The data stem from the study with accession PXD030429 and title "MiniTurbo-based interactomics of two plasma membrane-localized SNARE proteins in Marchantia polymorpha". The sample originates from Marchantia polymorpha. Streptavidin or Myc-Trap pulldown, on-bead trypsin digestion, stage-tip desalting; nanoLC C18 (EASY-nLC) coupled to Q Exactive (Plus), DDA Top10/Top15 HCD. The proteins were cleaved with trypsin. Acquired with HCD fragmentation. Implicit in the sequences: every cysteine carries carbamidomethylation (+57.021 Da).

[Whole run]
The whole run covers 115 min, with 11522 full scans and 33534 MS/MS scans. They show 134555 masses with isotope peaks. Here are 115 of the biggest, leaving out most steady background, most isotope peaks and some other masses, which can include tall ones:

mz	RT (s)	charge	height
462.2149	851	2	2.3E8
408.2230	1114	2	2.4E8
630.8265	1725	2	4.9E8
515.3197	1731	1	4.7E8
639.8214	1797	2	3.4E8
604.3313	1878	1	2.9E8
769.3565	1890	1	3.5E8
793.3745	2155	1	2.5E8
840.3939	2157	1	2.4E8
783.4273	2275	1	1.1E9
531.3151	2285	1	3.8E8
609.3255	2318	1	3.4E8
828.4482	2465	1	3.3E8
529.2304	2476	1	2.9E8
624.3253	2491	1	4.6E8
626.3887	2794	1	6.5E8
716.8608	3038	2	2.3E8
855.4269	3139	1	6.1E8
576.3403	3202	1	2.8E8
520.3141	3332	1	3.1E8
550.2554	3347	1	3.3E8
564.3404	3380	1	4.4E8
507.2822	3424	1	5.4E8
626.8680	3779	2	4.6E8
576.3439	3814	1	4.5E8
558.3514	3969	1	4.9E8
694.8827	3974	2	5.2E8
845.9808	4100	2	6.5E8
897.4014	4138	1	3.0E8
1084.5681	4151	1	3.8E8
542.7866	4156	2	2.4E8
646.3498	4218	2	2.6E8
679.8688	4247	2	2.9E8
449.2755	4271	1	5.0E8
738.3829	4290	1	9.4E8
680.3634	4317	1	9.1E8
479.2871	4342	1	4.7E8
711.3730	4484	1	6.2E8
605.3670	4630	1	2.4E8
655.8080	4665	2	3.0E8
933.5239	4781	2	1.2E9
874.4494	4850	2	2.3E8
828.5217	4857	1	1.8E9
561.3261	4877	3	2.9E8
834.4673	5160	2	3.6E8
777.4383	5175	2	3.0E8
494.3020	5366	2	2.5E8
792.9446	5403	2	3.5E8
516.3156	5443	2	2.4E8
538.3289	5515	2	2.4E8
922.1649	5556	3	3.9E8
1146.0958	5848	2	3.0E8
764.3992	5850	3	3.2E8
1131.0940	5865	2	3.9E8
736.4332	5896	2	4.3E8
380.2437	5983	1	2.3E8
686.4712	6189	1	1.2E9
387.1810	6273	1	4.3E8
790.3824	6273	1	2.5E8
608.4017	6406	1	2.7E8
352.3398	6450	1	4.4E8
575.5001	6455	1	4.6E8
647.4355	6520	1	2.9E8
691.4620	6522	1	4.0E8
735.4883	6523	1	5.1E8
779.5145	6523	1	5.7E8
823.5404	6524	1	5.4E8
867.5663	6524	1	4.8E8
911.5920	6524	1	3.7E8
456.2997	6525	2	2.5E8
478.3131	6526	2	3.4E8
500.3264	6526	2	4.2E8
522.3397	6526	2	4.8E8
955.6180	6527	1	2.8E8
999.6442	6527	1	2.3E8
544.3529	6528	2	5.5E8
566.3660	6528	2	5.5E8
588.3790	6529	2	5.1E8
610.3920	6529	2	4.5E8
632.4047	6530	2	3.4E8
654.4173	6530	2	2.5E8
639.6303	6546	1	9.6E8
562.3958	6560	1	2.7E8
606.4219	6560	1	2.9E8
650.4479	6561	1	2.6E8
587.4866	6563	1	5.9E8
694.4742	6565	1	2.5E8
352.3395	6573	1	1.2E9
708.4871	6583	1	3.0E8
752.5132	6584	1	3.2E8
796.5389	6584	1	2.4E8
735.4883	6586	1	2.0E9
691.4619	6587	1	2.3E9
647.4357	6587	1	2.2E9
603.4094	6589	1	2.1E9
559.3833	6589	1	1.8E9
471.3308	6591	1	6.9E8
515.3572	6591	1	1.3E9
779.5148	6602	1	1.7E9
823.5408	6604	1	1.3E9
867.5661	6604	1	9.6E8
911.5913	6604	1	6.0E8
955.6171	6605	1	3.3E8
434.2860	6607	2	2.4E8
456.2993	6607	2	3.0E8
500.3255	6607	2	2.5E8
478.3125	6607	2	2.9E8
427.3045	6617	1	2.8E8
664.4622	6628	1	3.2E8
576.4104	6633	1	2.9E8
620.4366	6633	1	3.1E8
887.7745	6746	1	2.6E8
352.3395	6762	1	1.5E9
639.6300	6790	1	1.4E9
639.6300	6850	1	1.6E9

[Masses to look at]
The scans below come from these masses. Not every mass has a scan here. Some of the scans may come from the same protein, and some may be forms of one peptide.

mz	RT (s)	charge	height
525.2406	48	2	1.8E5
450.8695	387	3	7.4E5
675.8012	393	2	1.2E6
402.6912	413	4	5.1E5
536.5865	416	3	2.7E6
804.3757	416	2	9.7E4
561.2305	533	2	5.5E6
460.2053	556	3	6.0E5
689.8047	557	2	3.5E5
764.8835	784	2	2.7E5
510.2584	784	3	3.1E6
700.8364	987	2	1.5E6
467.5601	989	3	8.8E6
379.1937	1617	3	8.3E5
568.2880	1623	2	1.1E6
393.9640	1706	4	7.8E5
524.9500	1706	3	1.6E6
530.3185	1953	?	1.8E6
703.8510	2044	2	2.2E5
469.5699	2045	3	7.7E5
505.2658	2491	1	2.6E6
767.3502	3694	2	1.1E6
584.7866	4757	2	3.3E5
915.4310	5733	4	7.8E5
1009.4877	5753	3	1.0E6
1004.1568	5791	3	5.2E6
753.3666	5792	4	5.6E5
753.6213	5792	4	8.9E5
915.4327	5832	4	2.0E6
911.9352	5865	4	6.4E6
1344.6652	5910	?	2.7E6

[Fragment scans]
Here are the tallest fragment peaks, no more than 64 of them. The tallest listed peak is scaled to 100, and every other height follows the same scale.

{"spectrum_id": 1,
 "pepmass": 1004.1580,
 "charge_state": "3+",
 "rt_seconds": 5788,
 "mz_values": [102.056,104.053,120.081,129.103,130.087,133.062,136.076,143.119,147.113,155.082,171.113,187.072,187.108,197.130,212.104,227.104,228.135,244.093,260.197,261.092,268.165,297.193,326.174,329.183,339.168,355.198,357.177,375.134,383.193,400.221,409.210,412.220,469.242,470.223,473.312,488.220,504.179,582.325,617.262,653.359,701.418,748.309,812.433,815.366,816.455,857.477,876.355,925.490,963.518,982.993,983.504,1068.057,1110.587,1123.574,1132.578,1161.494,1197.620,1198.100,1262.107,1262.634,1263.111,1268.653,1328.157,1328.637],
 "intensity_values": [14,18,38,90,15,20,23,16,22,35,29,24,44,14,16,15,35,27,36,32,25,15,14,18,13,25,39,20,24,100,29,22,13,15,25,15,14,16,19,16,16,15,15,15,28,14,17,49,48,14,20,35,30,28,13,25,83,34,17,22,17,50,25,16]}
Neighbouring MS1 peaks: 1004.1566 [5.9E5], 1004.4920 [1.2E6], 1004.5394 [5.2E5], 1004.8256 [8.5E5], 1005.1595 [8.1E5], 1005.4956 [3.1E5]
Proposed peptides:
  LGGEMEMQGIDPEKNLASFFDEVNVIK (0.99)
Fragment matches:
102.056  imm(E)
104.053  imm(M)
120.081  imm(F)
129.103  y1-H2O
130.087  y1-NH3
143.119  a2
147.113  y1
171.113  b2
187.072  internal GE
227.104  internal PE
228.135  b3
244.093  internal GGE
260.197  y2
261.092  internal EM
326.174  internal IDP
329.183  a4
339.168  b4-H2O
355.198  internal PEK
357.177  b4
375.134  internal GGEM
383.193  internal GIDP
400.221  y7-NH3^2+
469.242  internal PEKN
470.223  internal DPEK
473.312  y4
488.220  b5
582.325  internal PEKNL
617.262  b6
653.359  internal PEKNLA
701.418  y6
748.309  b7
812.433  y14^2+
815.366  b15^2+
816.455  y7
876.355  b8
925.490  y16^2+
963.518  y8
982.993  y17^2+
1068.057  y19^2+
1110.587  y9
1123.574  y20-NH3^2+
1161.494  b11
1197.620  y10
1268.653  y11

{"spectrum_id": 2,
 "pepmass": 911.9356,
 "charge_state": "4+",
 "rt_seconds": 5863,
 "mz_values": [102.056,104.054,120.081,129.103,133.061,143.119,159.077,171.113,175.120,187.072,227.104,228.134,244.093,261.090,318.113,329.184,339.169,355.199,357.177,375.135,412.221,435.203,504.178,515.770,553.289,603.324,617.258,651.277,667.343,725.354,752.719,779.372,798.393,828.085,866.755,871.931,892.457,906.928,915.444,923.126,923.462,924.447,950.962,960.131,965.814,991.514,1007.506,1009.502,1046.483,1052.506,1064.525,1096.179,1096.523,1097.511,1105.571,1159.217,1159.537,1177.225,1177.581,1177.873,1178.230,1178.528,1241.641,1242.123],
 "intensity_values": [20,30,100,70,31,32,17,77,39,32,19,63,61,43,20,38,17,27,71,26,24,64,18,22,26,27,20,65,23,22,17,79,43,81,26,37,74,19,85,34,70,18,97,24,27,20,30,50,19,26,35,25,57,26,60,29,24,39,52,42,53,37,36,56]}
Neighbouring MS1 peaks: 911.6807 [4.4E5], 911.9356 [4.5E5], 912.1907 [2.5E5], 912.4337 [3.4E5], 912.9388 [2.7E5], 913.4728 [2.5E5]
Proposed peptides:
  LGGEMEMQGIDPEKNLASFFDEVNVIKTDMER isolated at M+2 (0.98)
Fragment matches:
102.056  imm(E)
104.054  imm(M)
120.081  imm(F)
143.119  a2
159.077  internal AS
171.113  b2
175.120  y1
187.072  internal GE
227.104  internal PE
228.134  b3
244.093  internal GGE
261.090  internal EM
318.113  internal GEM
329.184  a4
339.169  b4-H2O
355.199  internal PEK
357.177  b4
375.135  internal GGEM
435.203  y3
553.289  y9^2+
617.258  b6
651.277  y5
667.343  y11^2+
752.719  y19^3+
779.372  y6
798.393  y13^2+
828.085  y21^3+
871.931  y14^2+
892.457  y7
906.928  prec-H2O^4+
915.444  y15^2+
923.126  y24^3+
923.462  y24^3+ M+1
950.962  y16^2+
965.814  y25^3+
991.514  y8
1007.506  y17^2+
1009.502  y26^3+
1052.506  y27^3+
1064.525  y18^2+
1096.179  y28^3+
1105.571  y9
1177.225  y31^3+

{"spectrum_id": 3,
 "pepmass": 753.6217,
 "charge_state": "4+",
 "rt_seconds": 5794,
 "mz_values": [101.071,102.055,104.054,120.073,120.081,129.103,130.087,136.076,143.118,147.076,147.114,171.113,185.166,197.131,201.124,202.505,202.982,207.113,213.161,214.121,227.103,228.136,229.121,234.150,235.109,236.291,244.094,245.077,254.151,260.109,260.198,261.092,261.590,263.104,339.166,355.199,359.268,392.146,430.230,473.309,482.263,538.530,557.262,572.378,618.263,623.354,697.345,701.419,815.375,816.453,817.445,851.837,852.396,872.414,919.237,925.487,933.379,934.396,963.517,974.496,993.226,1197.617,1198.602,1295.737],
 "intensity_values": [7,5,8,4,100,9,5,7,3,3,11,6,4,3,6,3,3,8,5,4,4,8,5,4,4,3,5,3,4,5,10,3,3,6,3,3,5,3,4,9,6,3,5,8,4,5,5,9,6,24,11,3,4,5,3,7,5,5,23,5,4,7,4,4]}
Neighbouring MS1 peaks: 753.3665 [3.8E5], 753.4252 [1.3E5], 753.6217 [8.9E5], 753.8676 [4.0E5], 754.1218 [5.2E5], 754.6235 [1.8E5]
Proposed peptides:
  LGGEMEMQGIDPEKNLASFFDEVNVIK isolated at M+1 (0.99)
Fragment matches:
101.071  imm(Q)
102.055  imm(E)
104.054  imm(M)
120.081  imm(F)
129.103  y1-H2O
130.087  y1-NH3
143.118  a2
147.114  y1
171.113  b2
185.166  internal VI-CO
201.124  internal ID-CO
207.113  internal SF-CO
213.161  internal VI
214.121  internal VN
227.103  internal PE
228.136  b3
229.121  internal ID
235.109  internal SF
244.094  internal GGE
245.077  internal DE
260.109  internal MQ
260.198  y2
261.092  internal EM
263.104  internal FD
339.166  b4-H2O
355.199  internal PEK
359.268  y3
392.146  internal FDE
473.309  y4
482.263  y8^2+
572.378  y5
701.419  y6
815.375  b15^2+
816.453  y7
925.487  y16^2+
933.379  b9
963.517  y8
974.496  y17-NH3^2+
1197.617  y10

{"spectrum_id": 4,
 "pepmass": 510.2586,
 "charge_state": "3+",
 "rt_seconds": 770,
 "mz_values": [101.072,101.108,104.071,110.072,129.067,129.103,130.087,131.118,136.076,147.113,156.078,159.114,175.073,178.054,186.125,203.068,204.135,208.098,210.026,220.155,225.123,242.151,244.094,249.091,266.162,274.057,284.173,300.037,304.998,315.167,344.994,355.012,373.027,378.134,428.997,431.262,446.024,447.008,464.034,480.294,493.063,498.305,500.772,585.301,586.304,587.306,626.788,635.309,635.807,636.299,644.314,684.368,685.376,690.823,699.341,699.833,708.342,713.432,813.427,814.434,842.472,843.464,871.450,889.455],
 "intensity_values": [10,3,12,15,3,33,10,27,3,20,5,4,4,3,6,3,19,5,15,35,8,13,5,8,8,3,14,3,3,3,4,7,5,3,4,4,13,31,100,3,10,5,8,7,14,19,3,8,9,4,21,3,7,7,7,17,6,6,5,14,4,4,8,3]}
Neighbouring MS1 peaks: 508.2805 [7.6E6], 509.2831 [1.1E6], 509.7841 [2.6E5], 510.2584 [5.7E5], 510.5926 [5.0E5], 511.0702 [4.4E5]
Proposed peptides:
  LQDSNEESKTIHK (0.99)
Fragment matches:
101.072  imm(Q)
101.108  imm(K)
110.072  imm(H)
129.103  y1-H2O
130.087  y1-NH3
147.113  y1
225.123  b2-NH3
242.151  b2
266.162  y2-H2O
284.173  y2
480.294  y4-H2O
498.305  y4
635.309  y11-H2O^2+
635.807  y11-NH3^2+
644.314  y11^2+
699.341  y12-H2O^2+
699.833  y12-NH3^2+
708.342  y12^2+
713.432  y6
842.472  y7

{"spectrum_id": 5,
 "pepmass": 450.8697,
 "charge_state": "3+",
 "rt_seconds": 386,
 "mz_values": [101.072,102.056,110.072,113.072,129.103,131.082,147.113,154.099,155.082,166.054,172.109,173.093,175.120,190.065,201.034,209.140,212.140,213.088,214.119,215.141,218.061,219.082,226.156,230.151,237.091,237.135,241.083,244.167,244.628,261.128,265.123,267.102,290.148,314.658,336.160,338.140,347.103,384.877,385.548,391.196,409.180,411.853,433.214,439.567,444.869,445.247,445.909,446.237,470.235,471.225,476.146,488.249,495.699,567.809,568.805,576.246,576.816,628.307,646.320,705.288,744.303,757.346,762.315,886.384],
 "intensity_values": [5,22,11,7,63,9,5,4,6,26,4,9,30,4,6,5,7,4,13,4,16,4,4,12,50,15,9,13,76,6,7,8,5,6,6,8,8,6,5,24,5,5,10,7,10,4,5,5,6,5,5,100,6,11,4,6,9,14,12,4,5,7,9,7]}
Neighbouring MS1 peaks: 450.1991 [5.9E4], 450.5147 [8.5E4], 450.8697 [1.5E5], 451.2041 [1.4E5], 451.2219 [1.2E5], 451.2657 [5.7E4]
Proposed peptides:
  TKGCEEGTPTDR (0.99)
Fragment matches:
102.056  imm(E)
175.120  y1
190.065  internal GC-CO
212.140  b2-H2O
218.061  internal GC
230.151  b2
244.628  y4^2+
290.148  y2
314.658  y6-H2O^2+
347.103  internal GCE
391.196  y3
444.869  prec-H2O^3+
470.235  y4-H2O
471.225  y4-NH3
476.146  internal GCEE
488.249  y4
576.246  b5
628.307  y6-H2O
646.320  y6
705.288  b6
744.303  b7-H2O
757.346  y7-H2O
762.315  b7

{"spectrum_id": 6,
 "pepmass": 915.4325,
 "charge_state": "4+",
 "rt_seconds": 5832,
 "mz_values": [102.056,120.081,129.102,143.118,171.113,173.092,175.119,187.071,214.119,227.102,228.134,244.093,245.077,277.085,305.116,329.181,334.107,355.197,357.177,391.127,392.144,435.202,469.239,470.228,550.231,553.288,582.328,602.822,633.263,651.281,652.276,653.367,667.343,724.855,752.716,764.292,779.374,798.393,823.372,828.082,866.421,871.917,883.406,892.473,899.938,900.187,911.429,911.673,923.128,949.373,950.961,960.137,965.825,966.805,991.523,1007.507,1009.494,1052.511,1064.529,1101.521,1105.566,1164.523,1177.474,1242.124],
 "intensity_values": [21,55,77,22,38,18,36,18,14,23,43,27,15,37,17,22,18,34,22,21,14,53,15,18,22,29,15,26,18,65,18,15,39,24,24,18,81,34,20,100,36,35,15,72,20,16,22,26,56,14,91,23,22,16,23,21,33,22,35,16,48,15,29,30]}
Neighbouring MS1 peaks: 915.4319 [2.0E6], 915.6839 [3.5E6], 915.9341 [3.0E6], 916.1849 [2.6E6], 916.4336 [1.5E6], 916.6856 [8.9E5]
Against scan 1, the neutral mass is about 648.25 Da heavier. Recurring here: scan 1's b2, b3 and b4.
Proposed peptides:
  LGGEM[+15.9949]EMQGIDPEKNLASFFDEVNVIKTDMER (0.60)
  LGGEMEM[+15.9949]QGIDPEKNLASFFDEVNVIKTDMER (0.40)
Localization is not certain.
Fragment matches for the leading candidate:
102.056  imm(E)
120.081  imm(F)
143.118  a2
171.113  b2
175.119  y1
187.071  internal GE
214.119  internal VN
227.102  internal PE
228.134  b3
244.093  internal GGE
245.077  internal DE
277.085  internal EM[+15.9949]
329.181  a4
334.107  internal GEM[+15.9949]
355.197  internal PEK
357.177  b4
391.127  internal GGEM[+15.9949]
392.144  internal FDE
435.202  y3
469.239  internal PEKN
470.228  internal DPEK
550.231  y4
553.288  y9^2+
582.328  internal PEKNL
602.822  y10^2+
633.263  b6
651.281  y5
653.367  internal PEKNLA
667.343  y11^2+
724.855  y12^2+
752.716  y19^3+
764.292  b7
779.374  y6
798.393  y13^2+
823.372  b15^2+
828.082  y21^3+
866.421  y22^3+
871.917  y14^2+
923.128  y24^3+
949.373  b9
950.961  y16^2+
965.825  y25^3+
991.523  y8
1007.507  y17^2+
1009.494  y26^3+
1052.511  y27^3+
1064.529  y18^2+
1101.521  y28^3+
1105.566  y9
1177.474  b11

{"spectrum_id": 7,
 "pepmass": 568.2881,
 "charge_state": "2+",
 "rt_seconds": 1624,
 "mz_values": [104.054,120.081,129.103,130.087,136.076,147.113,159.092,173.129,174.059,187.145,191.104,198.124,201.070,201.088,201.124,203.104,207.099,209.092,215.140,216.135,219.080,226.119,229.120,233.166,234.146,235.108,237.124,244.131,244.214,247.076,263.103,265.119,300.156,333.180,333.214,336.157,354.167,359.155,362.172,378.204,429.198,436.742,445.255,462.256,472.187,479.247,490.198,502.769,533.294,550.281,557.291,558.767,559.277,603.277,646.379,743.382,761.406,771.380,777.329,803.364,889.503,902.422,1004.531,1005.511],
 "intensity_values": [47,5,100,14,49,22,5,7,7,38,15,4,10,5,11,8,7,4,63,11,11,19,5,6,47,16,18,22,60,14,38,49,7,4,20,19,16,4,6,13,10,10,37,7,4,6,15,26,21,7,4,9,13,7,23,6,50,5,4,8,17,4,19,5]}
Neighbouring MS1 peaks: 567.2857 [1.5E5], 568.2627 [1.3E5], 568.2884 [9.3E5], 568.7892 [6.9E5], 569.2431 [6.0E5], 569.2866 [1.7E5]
Proposed peptides:
  MDKDLAEVSK (0.99)
Fragment matches:
104.054  imm(M)
129.103  y1-H2O
130.087  y1-NH3
147.113  y1
216.135  y2-H2O
219.080  a2
234.146  y2
247.076  b2
300.156  internal DLA
333.214  y3
359.155  internal DKD
429.198  internal DLAE
436.742  y8-NH3^2+
445.255  y8^2+
462.256  y4
472.187  b4-H2O
490.198  b4
502.769  y9^2+
533.294  y5
603.277  b5
646.379  y6
761.406  y7
803.364  b7
889.503  y8
1004.531  y9

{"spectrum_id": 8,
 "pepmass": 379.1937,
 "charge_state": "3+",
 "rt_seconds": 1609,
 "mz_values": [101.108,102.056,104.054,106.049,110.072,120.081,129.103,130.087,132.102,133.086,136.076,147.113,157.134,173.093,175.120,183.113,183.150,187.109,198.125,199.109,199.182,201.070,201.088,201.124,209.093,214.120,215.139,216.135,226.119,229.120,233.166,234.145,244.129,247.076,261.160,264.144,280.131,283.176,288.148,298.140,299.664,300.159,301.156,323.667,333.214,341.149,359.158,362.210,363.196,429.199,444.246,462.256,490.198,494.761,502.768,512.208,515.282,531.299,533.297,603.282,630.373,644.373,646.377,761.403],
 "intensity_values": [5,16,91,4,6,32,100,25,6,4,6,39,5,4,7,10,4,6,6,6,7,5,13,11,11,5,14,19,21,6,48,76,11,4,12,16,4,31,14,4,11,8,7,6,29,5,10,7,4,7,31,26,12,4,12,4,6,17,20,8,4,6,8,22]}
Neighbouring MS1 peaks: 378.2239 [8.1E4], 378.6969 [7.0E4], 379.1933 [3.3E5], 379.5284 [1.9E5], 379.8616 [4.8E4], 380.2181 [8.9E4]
Same neutral mass as scan 7, in a different charge state and at about the same time. Recurring here: scan 7's y1, y2, y3, y4, y5, y6, y7 and y9^2+.
Proposed peptides:
  MDKDLAEVSK (0.99)
Fragment matches:
101.108  imm(K)
102.056  imm(E)
104.054  imm(M)
129.103  y1-H2O
130.087  y1-NH3
147.113  y1
173.093  internal AE-CO
187.109  internal VS
201.088  internal AE
201.124  internal DL-CO
216.135  y2-H2O
229.120  internal DL
234.145  y2
244.129  internal DK
247.076  b2
300.159  internal DLA
333.214  y3
359.158  internal DKD
429.199  internal DLAE
444.246  y4-H2O
462.256  y4
490.198  b4
502.768  y9^2+
515.282  y5-H2O
533.297  y5
603.282  b5
646.377  y6
761.403  y7

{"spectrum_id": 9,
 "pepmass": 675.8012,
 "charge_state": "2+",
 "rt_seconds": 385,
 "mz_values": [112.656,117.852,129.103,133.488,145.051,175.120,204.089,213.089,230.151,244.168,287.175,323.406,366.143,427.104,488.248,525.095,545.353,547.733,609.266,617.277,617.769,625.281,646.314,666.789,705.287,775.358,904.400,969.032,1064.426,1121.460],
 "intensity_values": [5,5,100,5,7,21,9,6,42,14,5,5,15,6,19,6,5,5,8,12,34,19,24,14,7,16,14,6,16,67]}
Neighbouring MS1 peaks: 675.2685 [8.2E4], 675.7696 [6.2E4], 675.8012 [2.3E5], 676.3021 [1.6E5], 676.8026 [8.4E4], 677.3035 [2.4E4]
Same neutral mass as scan 5, in a different charge state and at about the same time. Recurring here: that scan's b2, b6, y1, y4 and y6.
Proposed peptides:
  TKGCEEGTPTDR (0.99)
Fragment matches:
175.120  y1
230.151  b2
287.175  b3
488.248  y4
625.281  y11^2+
646.314  y6
666.789  prec-H2O^2+
705.287  b6
775.358  y7
904.400  y8
1064.426  y9
1121.460  y10

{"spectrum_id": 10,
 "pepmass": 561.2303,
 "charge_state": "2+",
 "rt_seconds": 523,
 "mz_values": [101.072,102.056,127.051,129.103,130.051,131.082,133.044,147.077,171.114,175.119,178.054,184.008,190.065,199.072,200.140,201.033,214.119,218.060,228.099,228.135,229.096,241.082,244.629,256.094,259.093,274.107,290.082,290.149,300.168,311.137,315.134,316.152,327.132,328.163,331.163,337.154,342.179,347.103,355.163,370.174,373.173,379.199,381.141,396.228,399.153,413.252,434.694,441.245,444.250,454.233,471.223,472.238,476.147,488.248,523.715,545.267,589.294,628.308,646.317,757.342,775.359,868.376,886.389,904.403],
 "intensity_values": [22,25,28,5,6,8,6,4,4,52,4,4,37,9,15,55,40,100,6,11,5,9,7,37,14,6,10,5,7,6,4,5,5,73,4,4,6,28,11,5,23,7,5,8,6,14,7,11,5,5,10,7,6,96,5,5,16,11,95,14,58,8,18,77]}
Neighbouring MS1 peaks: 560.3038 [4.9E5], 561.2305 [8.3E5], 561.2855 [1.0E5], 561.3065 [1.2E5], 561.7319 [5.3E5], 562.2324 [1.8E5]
Against scan 5, the neutral mass is about 229.14 Da lighter. Shared peaks include that scan's y1, y2, y4 and y6. Moved by the same mass: that scan's b5 to 347.103 (b3 here), b6 to 476.147 (b4 here).
Proposed peptides:
  GCEEGTPTDR (0.99)
Fragment matches:
102.056  imm(E)
133.044  imm(C(cam))
175.119  y1
190.065  a2
218.060  b2
241.082  internal EE-H2O
259.093  internal EE
290.082  internal CE
290.149  y2
347.103  b3
471.223  y4-NH3
476.147  b4
488.248  y4
523.715  y9-H2O^2+
589.294  y5
628.308  y6-H2O
646.317  y6
775.359  y7
886.389  y8-H2O
904.403  y8

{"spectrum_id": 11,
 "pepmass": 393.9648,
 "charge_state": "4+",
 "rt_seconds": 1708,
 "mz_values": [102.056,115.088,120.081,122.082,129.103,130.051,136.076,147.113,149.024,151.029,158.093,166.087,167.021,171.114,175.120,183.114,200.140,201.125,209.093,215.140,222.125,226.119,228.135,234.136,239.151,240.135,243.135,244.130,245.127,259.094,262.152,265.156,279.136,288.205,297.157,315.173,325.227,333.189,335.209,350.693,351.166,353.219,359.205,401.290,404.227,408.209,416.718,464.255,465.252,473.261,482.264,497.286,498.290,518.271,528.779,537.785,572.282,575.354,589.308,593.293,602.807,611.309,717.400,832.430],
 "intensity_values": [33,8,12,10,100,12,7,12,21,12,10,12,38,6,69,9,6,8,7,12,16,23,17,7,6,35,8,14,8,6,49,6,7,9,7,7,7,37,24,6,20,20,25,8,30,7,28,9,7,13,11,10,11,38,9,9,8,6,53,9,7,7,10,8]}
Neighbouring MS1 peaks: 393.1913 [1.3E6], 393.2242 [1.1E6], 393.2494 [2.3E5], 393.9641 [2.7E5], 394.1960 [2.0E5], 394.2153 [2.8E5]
Proposed peptides:
  QKLEELDKANAASR (0.99)
Fragment matches:
102.056  imm(E)
158.093  y1-NH3
175.120  y1
200.140  internal KA
215.140  internal LE-CO
239.151  b2-H2O
240.135  b2-NH3
243.135  internal LE
244.130  internal DK
245.127  y2-NH3
259.094  internal EE
262.152  y2
333.189  y3
350.693  y7-NH3^2+
353.219  b3-NH3
359.205  y7^2+
404.227  y4
408.209  y8-NH3^2+
416.718  y8^2+
464.255  y9-H2O^2+
473.261  y9^2+
482.264  y13^3+
518.271  y5
528.779  y10-H2O^2+
537.785  y10^2+
572.282  y6-NH3
589.308  y6
593.293  y11-H2O^2+
611.309  b5-NH3
717.400  y7
832.430  y8

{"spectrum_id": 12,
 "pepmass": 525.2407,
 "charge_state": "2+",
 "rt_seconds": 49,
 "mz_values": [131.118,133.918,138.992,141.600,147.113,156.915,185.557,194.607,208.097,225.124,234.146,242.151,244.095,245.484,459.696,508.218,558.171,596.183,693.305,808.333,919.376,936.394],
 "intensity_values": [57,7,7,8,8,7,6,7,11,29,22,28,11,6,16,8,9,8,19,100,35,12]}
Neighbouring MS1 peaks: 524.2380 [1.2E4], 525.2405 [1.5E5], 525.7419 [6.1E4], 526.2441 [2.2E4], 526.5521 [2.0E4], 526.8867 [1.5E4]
Against scan 4, this peptide measures about 479.29 Da lighter. Shared peaks include scan 4's b2 and y1. Shifted by that mass: that scan's y6 to 234.146 (y2 here).
Proposed peptides:
  LQDSNEESK (0.95)
Fragment matches:
147.113  y1
225.124  b2-NH3
234.146  y2
242.151  b2
244.095  internal QD
459.696  y8-H2O^2+
693.305  y6
808.333  y7
919.376  y8-NH3
936.394  y8

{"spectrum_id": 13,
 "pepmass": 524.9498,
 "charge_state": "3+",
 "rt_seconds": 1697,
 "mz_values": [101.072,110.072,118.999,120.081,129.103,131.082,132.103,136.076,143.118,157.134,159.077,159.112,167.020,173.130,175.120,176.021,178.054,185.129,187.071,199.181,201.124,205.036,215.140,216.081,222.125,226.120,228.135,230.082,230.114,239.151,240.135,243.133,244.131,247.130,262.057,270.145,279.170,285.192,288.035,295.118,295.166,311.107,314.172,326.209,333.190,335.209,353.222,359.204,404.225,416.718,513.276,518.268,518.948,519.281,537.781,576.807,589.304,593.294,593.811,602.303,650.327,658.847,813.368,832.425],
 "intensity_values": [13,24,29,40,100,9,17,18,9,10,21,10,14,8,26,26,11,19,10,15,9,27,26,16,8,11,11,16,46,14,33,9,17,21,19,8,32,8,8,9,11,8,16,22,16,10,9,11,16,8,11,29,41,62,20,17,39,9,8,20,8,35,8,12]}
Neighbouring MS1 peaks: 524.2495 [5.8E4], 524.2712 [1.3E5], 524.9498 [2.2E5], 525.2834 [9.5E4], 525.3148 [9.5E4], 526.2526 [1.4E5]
The same neutral mass as scan 11, at another charge and at about the same time. Recurring here: scan 11's y3, y4, y5, y6, y7^2+, y8, y8^2+ and y10^2+.
Proposed peptides:
  QKLEELDKANAASR (0.99)
Fragment matches:
101.072  a1
175.120  y1
230.114  internal AAS
239.151  b2-H2O
240.135  b2-NH3
333.190  y3
353.222  b3-NH3
359.204  y7^2+
404.225  y4
416.718  y8^2+
518.268  y5
518.948  prec-H2O^3+
519.281  prec-NH3^3+
537.781  y10^2+
589.304  y6
593.294  y11-H2O^2+
602.303  y11^2+
650.327  y12-NH3^2+
658.847  y12^2+
832.425  y8

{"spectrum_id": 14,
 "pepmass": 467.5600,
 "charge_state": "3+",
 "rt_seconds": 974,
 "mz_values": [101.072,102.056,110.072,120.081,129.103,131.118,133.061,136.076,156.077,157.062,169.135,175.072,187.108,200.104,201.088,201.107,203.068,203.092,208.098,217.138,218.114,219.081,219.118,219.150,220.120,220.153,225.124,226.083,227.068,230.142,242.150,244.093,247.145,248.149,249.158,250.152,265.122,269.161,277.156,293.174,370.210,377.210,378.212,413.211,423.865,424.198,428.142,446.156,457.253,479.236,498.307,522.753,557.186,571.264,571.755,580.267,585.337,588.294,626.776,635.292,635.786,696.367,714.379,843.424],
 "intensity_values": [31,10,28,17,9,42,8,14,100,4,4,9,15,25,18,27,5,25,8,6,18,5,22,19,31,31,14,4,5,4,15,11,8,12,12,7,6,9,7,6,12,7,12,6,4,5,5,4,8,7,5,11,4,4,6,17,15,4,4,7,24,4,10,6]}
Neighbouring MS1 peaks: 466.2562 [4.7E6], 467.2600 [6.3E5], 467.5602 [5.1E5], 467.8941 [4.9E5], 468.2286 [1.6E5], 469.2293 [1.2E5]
Against scan 4, the neutral mass is about 128.10 Da lighter. Recurring here: scan 4's b2. Shifted by that mass, divided by the ion's charge: that scan's y2 to 156.077 (y1 here), y4 to 370.210 (y3 here), y6 to 585.337 (y5 here), y7 to 714.379 (y6 here), y11^2+ to 580.267 (y10^2+ here).
Proposed peptides:
  LQDSNEESKTIH (0.99)
Fragment matches:
101.072  imm(Q)
102.056  imm(E)
110.072  imm(H)
156.077  y1
225.124  b2-NH3
242.150  b2
269.161  y2
293.174  y5^2+
370.210  y3
413.211  y7-H2O^2+
446.156  internal DSNE
479.236  y8^2+
498.307  y4
522.753  y9^2+
571.264  y10-H2O^2+
571.755  y10-NH3^2+
580.267  y10^2+
585.337  y5
635.292  y11-H2O^2+
635.786  y11-NH3^2+
696.367  y6-H2O
714.379  y6
843.424  y7

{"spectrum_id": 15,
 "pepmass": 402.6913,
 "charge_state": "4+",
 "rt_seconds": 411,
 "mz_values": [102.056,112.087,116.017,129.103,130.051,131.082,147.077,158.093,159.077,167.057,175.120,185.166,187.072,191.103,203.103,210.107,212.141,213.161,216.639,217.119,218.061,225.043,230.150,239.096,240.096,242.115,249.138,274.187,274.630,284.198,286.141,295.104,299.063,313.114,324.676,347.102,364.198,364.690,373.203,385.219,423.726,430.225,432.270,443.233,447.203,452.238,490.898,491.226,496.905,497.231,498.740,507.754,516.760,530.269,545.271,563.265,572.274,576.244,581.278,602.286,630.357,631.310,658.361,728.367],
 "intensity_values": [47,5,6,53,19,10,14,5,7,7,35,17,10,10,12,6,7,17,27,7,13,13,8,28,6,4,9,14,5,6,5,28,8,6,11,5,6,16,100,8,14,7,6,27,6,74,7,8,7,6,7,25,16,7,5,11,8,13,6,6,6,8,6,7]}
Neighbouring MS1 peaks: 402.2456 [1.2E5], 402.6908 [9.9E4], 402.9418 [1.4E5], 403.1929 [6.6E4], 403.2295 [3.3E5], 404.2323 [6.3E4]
Relative to scan 5, the neutral mass is about 257.15 Da heavier. Recurring here: that scan's b2, b5 and y1. Shifted by that mass, divided by the ion's charge: scan 5's y4^2+ to 373.203 (y6^2+ here).
Proposed peptides:
  TKGCEEGTPTDRTR (0.98)
Fragment matches:
102.056  imm(E)
112.087  imm(R-NH3)
131.082  internal GT-CO
158.093  y1-NH3
159.077  internal GT
175.120  y1
187.072  internal EG
212.141  b2-H2O
216.639  y3^2+
218.061  internal GC
230.150  b2
249.138  y6^3+
324.676  y5^2+
347.102  internal GCE
364.198  y6-H2O^2+
364.690  y6-NH3^2+
373.203  y6^2+
423.726  y7^2+
432.270  y3
443.233  y8-H2O^2+
447.203  b4
452.238  y8^2+
507.754  y9-H2O^2+
516.760  y9^2+
530.269  y4-NH3
572.274  y10-H2O^2+
576.244  b5
581.278  y10^2+
728.367  y6-NH3

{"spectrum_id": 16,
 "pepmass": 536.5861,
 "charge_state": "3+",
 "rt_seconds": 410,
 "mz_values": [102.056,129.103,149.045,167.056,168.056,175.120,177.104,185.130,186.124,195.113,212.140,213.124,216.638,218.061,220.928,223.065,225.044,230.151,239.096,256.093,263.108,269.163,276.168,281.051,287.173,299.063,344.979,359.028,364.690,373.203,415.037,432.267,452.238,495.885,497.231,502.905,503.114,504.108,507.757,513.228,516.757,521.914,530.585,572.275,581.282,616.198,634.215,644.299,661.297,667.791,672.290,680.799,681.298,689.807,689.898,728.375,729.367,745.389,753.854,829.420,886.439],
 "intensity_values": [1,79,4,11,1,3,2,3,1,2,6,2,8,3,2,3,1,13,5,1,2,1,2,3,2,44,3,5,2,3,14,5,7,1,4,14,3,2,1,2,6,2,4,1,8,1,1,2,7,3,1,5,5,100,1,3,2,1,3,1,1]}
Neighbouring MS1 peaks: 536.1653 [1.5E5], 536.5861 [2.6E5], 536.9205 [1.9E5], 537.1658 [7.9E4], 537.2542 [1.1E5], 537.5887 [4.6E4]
Same neutral mass as scan 15, at another charge and at about the same time. Recurring here: scan 15's b2, y1, y3, y3^2+, y6^2+, y8^2+, y9^2+ and y10^2+.
Proposed peptides:
  TKGCEEGTPTDRTR (0.99)
Fragment matches:
102.056  imm(E)
175.120  y1
186.124  internal KG
212.140  b2-H2O
213.124  b2-NH3
216.638  y3^2+
218.061  internal GC
230.151  b2
269.163  b3-H2O
276.168  y2
287.173  b3
364.690  y6-NH3^2+
373.203  y6^2+
432.267  y3
452.238  y8^2+
502.905  y13^3+
507.757  y9-H2O^2+
516.757  y9^2+
530.585  prec-H2O^3+
572.275  y10-H2O^2+
581.282  y10^2+
661.297  y11^2+
680.799  y12-H2O^2+
681.298  y12-NH3^2+
689.807  y12^2+
728.375  y6-NH3
753.854  y13^2+
829.420  y7-NH3
886.439  y8-NH3

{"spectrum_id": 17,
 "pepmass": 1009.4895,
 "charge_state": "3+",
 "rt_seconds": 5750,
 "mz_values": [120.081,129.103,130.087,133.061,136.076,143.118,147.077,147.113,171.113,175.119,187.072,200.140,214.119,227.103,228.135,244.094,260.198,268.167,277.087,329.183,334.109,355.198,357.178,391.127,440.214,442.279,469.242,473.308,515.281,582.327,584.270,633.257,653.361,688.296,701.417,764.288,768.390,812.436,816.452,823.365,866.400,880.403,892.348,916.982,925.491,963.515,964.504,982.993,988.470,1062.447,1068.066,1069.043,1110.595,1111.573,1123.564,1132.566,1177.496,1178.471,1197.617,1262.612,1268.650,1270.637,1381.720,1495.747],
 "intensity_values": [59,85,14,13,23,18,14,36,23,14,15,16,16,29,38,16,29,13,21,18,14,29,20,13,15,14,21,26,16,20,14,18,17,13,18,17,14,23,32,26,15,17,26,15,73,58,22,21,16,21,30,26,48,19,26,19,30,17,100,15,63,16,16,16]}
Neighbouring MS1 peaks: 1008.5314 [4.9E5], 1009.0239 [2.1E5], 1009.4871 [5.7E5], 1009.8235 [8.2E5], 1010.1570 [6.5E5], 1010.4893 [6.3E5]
Compared with scan 1, this peptide measures about 15.99 Da heavier. Recurring here: scan 1's y8, y9, y10, y11, y14^2+, y16^2+, y17^2+ and y19^2+. Shifted by that mass, divided by the ion's charge: scan 1's b6 to 633.257, b7 to 764.288, b8 to 892.348, b11 to 1177.496, b15^2+ to 823.365.
Proposed peptides:
  LGGEM[+15.9949]EMQGIDPEKNLASFFDEVNVIK (0.85)
  LGGEMEM[+15.9949]QGIDPEKNLASFFDEVNVIK (0.15)
Localization is not certain.
Fragment matches for the leading candidate:
120.081  imm(F)
129.103  y1-H2O
130.087  y1-NH3
143.118  a2
147.113  y1
171.113  b2
187.072  internal GE
200.140  a3
214.119  internal VN
227.103  internal PE
228.135  b3
244.094  internal GGE
260.198  y2
277.087  internal EM[+15.9949]
329.183  a4
334.109  internal GEM[+15.9949]
355.198  internal PEK
357.178  b4
391.127  internal GGEM[+15.9949]
440.214  b5-CH4SO
469.242  internal PEKN
473.308  y4
582.327  internal PEKNL
633.257  b6
653.361  internal PEKNLA
701.417  y6
764.288  b7
812.436  y14^2+
816.452  y7
823.365  b15^2+
892.348  b8
916.982  y16-NH3^2+
925.491  y16^2+
963.515  y8
982.993  y17^2+
1062.447  b10
1068.066  y19^2+
1110.595  y9
1123.564  y20-NH3^2+
1177.496  b11
1197.617  y10
1268.650  y11
1381.720  y12

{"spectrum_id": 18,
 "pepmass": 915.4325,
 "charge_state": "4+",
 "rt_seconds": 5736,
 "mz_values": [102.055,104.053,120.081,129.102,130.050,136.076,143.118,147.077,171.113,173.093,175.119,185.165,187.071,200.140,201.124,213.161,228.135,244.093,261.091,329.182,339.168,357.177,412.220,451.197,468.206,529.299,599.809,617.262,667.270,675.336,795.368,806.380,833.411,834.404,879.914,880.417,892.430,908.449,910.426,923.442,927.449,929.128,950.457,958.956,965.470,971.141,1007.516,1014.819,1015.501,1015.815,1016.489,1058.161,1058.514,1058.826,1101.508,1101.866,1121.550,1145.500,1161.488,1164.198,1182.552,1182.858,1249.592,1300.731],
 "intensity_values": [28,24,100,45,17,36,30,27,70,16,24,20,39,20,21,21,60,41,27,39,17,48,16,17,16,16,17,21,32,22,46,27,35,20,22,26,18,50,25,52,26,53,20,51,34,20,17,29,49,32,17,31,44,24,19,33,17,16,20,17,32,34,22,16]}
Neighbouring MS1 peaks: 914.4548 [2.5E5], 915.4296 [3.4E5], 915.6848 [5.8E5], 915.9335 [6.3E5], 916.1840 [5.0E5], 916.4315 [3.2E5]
Relative to scan 17, the neutral mass is about 632.25 Da heavier. Recurring here: scan 17's b2, b3 and b4.
Proposed peptides:
  LGGEMEMQGIDPEKNLASFFDEVNVIKTDM[+15.9949]ER (0.99)
Fragment matches:
102.055  imm(E)
104.053  imm(M)
120.081  imm(F)
143.118  a2
171.113  b2
175.119  y1
185.165  internal VI-CO
187.071  internal GE
200.140  a3
213.161  internal VI
228.135  b3
244.093  internal GGE
261.091  internal EM
329.182  a4
339.168  b4-H2O
357.177  b4
451.197  y3
617.262  b6
667.270  y5
675.336  y11^2+
795.368  y6
806.380  y13^2+
833.411  y21^3+
879.914  y14^2+
880.417  y14^2+ M+1
908.449  y7
923.442  y15^2+
950.457  y16-NH3^2+
958.956  y16^2+
971.141  y25^3+
1007.516  y8
1014.819  y26^3+
1015.501  y17^2+
1101.508  y28^3+
1121.550  y9
1161.488  b11
1182.552  y31^3+
1249.592  y21^2+

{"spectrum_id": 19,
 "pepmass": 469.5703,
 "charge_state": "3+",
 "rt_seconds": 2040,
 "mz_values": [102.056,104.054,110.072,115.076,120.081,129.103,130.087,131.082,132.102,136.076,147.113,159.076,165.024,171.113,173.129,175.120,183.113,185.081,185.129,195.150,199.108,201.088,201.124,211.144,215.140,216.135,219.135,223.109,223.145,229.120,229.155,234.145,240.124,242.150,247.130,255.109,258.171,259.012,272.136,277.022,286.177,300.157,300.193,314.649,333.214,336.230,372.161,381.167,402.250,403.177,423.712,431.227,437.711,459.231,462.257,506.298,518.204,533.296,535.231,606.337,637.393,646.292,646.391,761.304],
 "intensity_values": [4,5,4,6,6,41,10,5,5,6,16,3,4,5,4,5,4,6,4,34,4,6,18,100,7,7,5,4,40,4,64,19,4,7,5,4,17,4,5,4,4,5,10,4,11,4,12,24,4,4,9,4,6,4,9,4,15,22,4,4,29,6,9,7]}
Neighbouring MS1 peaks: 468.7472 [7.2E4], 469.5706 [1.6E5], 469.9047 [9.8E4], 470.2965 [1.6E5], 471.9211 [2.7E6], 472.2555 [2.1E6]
Against scan 7, this peptide measures about 271.13 Da heavier. Shared peaks include scan 7's y1, y2, y3, y4 and y5. Moved by the same mass: that scan's b2 to 518.204 (b4 here).
Proposed peptides:
  DRMDKDLAEVSK (0.99)
Fragment matches:
102.056  imm(E)
104.054  imm(M)
129.103  y1-H2O
130.087  y1-NH3
147.113  y1
216.135  y2-H2O
234.145  y2
255.109  b2-NH3
272.136  b2
300.157  internal DLA
314.649  b5-H2O^2+
333.214  y3
372.161  b6-H2O^2+
381.167  b6^2+
403.177  b3
431.227  y11^3+
437.711  b7^2+
462.257  y4
518.204  b4
533.296  y5

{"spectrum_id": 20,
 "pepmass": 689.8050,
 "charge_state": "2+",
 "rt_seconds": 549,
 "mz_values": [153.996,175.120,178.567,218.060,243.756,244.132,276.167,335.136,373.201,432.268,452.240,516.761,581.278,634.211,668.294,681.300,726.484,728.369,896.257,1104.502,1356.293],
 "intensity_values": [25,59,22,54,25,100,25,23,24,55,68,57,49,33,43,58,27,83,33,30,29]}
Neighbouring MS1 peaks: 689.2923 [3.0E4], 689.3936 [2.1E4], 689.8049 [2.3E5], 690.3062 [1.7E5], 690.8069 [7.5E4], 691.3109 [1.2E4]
Relative to scan 15, the neutral mass is about 229.14 Da lighter. Recurring here: that scan's y1, y3, y6^2+, y8^2+, y9^2+ and y10^2+. Moved by the same mass: that scan's b4 to 218.060 (b2 here).
Proposed peptides:
  GCEEGTPTDRTR (0.99)
Fragment matches:
175.120  y1
218.060  b2
276.167  y2
373.201  y6^2+
432.268  y3
452.240  y8^2+
516.761  y9^2+
581.278  y10^2+
634.211  b6
681.300  prec-NH3^2+
728.369  y6-NH3

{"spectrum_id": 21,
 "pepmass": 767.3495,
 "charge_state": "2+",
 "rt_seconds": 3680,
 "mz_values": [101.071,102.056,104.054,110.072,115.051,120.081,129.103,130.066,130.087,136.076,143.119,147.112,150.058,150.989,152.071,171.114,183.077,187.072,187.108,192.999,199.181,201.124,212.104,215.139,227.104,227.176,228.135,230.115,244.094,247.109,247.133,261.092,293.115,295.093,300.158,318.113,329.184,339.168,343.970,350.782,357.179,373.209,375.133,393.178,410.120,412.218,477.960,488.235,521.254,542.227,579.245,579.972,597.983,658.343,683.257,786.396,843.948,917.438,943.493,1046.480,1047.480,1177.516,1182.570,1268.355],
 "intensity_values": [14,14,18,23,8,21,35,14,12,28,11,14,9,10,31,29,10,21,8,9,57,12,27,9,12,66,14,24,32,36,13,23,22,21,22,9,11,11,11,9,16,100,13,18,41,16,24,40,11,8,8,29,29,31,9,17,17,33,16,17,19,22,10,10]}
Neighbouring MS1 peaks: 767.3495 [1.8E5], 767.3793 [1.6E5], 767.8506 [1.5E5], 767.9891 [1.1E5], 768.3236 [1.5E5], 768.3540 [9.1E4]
Against scan 1, this peptide measures about 1476.77 Da lighter. Recurring here: that scan's b2, b3, b4 and y1.
Proposed peptides:
  LGGEMEMQGIDPEK (0.99)
Fragment matches:
101.071  imm(Q)
102.056  imm(E)
104.054  imm(M)
129.103  y1-H2O
130.087  y1-NH3
143.119  a2
147.112  y1
171.114  b2
228.135  b3
244.094  internal GGE
318.113  internal GEM
329.184  a4
339.168  b4-H2O
357.179  b4
373.209  y3
375.133  internal GGEM
488.235  y4
658.343  y6
786.396  y7
917.438  y8
1046.480  b10
1047.480  b10 M+1
1177.516  y10

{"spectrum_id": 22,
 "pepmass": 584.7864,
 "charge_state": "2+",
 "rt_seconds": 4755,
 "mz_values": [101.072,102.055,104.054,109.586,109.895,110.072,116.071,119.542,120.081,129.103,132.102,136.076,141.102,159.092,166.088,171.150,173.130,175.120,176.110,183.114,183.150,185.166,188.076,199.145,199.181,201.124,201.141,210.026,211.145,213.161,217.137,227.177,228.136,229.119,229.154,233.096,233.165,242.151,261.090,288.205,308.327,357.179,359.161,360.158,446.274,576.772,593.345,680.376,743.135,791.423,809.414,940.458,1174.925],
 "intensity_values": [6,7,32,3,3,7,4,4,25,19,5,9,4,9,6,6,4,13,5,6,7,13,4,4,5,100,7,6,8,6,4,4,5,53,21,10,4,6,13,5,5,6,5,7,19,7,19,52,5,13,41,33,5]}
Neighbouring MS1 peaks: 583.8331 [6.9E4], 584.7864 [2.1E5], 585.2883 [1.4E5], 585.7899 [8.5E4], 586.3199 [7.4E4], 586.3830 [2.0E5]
Proposed peptides:
  DLMESFGTLR (0.99)
Fragment matches:
102.055  imm(E)
104.054  imm(M)
120.081  imm(F)
175.120  y1
201.124  a2
229.119  b2
233.096  internal ME-CO
261.090  internal ME
288.205  y2
360.158  b3
446.274  y4
593.345  y5
680.376  y6
809.414  y7
940.458  y8

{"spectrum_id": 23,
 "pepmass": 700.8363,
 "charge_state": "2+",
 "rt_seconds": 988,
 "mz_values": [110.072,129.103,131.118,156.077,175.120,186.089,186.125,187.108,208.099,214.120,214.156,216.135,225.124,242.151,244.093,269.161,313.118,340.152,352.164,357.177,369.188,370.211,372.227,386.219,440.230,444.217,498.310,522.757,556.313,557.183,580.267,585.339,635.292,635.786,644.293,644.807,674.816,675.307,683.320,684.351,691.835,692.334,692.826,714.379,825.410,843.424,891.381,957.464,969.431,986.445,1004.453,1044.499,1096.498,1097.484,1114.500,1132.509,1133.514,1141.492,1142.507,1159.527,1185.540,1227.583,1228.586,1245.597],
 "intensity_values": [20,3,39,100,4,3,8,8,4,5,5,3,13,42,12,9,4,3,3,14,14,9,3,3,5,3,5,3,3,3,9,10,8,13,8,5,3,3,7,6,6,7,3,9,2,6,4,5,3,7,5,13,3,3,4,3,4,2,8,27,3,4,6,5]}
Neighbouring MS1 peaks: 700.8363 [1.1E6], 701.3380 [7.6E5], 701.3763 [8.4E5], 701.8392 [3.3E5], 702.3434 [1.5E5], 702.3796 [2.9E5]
Same neutral mass as scan 14, at another charge and at about the same time. The peaks in common include scan 14's y2, y3, y4, y5, y6, y7, y9^2+ and y10^2+.
Proposed peptides:
  LQDSNEESKTIH (0.99)
Fragment matches:
110.072  imm(H)
156.077  y1
214.156  a2
216.135  internal SK
225.124  b2-NH3
242.151  b2
244.093  internal QD
269.161  y2
340.152  b3-NH3
357.177  b3
370.211  y3
444.217  b4
498.310  y4
522.757  y9^2+
580.267  y10^2+
585.339  y5
635.292  y11-H2O^2+
635.786  y11-NH3^2+
644.293  y11^2+
691.835  prec-H2O^2+
692.334  prec-NH3^2+
714.379  y6
825.410  y7-H2O
843.424  y7
957.464  y8
1044.499  y9
1114.500  b10-H2O
1132.509  b10
1133.514  b10 M+1
1142.507  y10-NH3
1159.527  y10
1227.583  b11-H2O
1228.586  b11-NH3
1245.597  b11

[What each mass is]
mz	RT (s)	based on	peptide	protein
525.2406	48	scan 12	LQDSNEESK	t-SNARE coiled-coil homology domain-containing protein (A0AAF6BLX3)
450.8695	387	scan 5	TKGCEEGTPTDR	t-SNARE coiled-coil homology domain-containing protein (A0AAF6BLX3)
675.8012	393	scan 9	TKGCEEGTPTDR	t-SNARE coiled-coil homology domain-containing protein (A0AAF6BLX3)
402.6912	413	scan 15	TKGCEEGTPTDRTR	t-SNARE coiled-coil homology domain-containing protein (A0AAF6BLX3)
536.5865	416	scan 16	TKGCEEGTPTDRTR	t-SNARE coiled-coil homology domain-containing protein (A0AAF6BLX3)
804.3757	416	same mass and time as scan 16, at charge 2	TKGCEEGTPTDRTR	t-SNARE coiled-coil homology domain-containing protein (A0AAF6BLX3)
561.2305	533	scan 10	GCEEGTPTDR	t-SNARE coiled-coil homology domain-containing protein (A0AAF6BLX3)
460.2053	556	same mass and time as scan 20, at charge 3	GCEEGTPTDRTR	t-SNARE coiled-coil homology domain-containing protein (A0AAF6BLX3)
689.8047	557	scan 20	GCEEGTPTDRTR	t-SNARE coiled-coil homology domain-containing protein (A0AAF6BLX3)
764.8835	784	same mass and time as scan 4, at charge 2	LQDSNEESKTIHK	t-SNARE coiled-coil homology domain-containing protein (A0AAF6BLX3)
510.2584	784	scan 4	LQDSNEESKTIHK	t-SNARE coiled-coil homology domain-containing protein (A0AAF6BLX3)
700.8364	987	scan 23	LQDSNEESKTIH	t-SNARE coiled-coil homology domain-containing protein (A0AAF6BLX3)
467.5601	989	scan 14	LQDSNEESKTIH	t-SNARE coiled-coil homology domain-containing protein (A0AAF6BLX3)
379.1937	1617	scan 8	MDKDLAEVSK	t-SNARE coiled-coil homology domain-containing protein (A0AAF6BLX3)
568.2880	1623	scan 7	MDKDLAEVSK	t-SNARE coiled-coil homology domain-containing protein (A0AAF6BLX3)
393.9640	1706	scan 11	QKLEELDKANAASR	t-SNARE coiled-coil homology domain-containing protein (A0AAF6BLX3)
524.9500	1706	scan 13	QKLEELDKANAASR	t-SNARE coiled-coil homology domain-containing protein (A0AAF6BLX3)
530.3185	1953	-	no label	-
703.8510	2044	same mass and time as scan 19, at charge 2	DRMDKDLAEVSK	t-SNARE coiled-coil homology domain-containing protein (A0AAF6BLX3)
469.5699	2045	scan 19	DRMDKDLAEVSK	t-SNARE coiled-coil homology domain-containing protein (A0AAF6BLX3)
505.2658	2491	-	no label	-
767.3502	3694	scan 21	LGGEMEMQGIDPEK	t-SNARE coiled-coil homology domain-containing protein (A0AAF6BLX3)
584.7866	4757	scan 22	DLMESFGTLR	t-SNARE coiled-coil homology domain-containing protein (A0AAF6BLX3)
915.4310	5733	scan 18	LGGEMEMQGIDPEKNLASFFDEVNVIKTDM[+15.9949]ER	t-SNARE coiled-coil homology domain-containing protein (A0AAF6BLX3)
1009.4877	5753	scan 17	LGGEM[+15.9949]EMQGIDPEKNLASFFDEVNVIK (site uncertain)	t-SNARE coiled-coil homology domain-containing protein (A0AAF6BLX3)
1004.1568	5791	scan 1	LGGEMEMQGIDPEKNLASFFDEVNVIK	t-SNARE coiled-coil homology domain-containing protein (A0AAF6BLX3)
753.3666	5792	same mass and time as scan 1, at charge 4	LGGEMEMQGIDPEKNLASFFDEVNVIK	t-SNARE coiled-coil homology domain-containing protein (A0AAF6BLX3)
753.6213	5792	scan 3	LGGEMEMQGIDPEKNLASFFDEVNVIK isolated at M+1	t-SNARE coiled-coil homology domain-containing protein (A0AAF6BLX3)
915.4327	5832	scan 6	LGGEM[+15.9949]EMQGIDPEKNLASFFDEVNVIKTDMER (site uncertain)	t-SNARE coiled-coil homology domain-containing protein (A0AAF6BLX3)
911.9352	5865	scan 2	LGGEMEMQGIDPEKNLASFFDEVNVIKTDMER isolated at M+2	t-SNARE coiled-coil homology domain-containing protein (A0AAF6BLX3)
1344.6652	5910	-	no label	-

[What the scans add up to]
- Scans 1, 2, 3, 4, 5, 6, 7, 8, 9, 10, 11, 12, 13, 14, 15, 16, 17, 18, 19, 20, 21, 22 and 23: 14 peptides of t-SNARE coiled-coil homology domain-containing protein (Mp_6g00050, A0AAF6BLX3). These scans cover residues 24-55, 63-75, 84-95, 102-115, 117-130 and 143-152 of its 306 residues.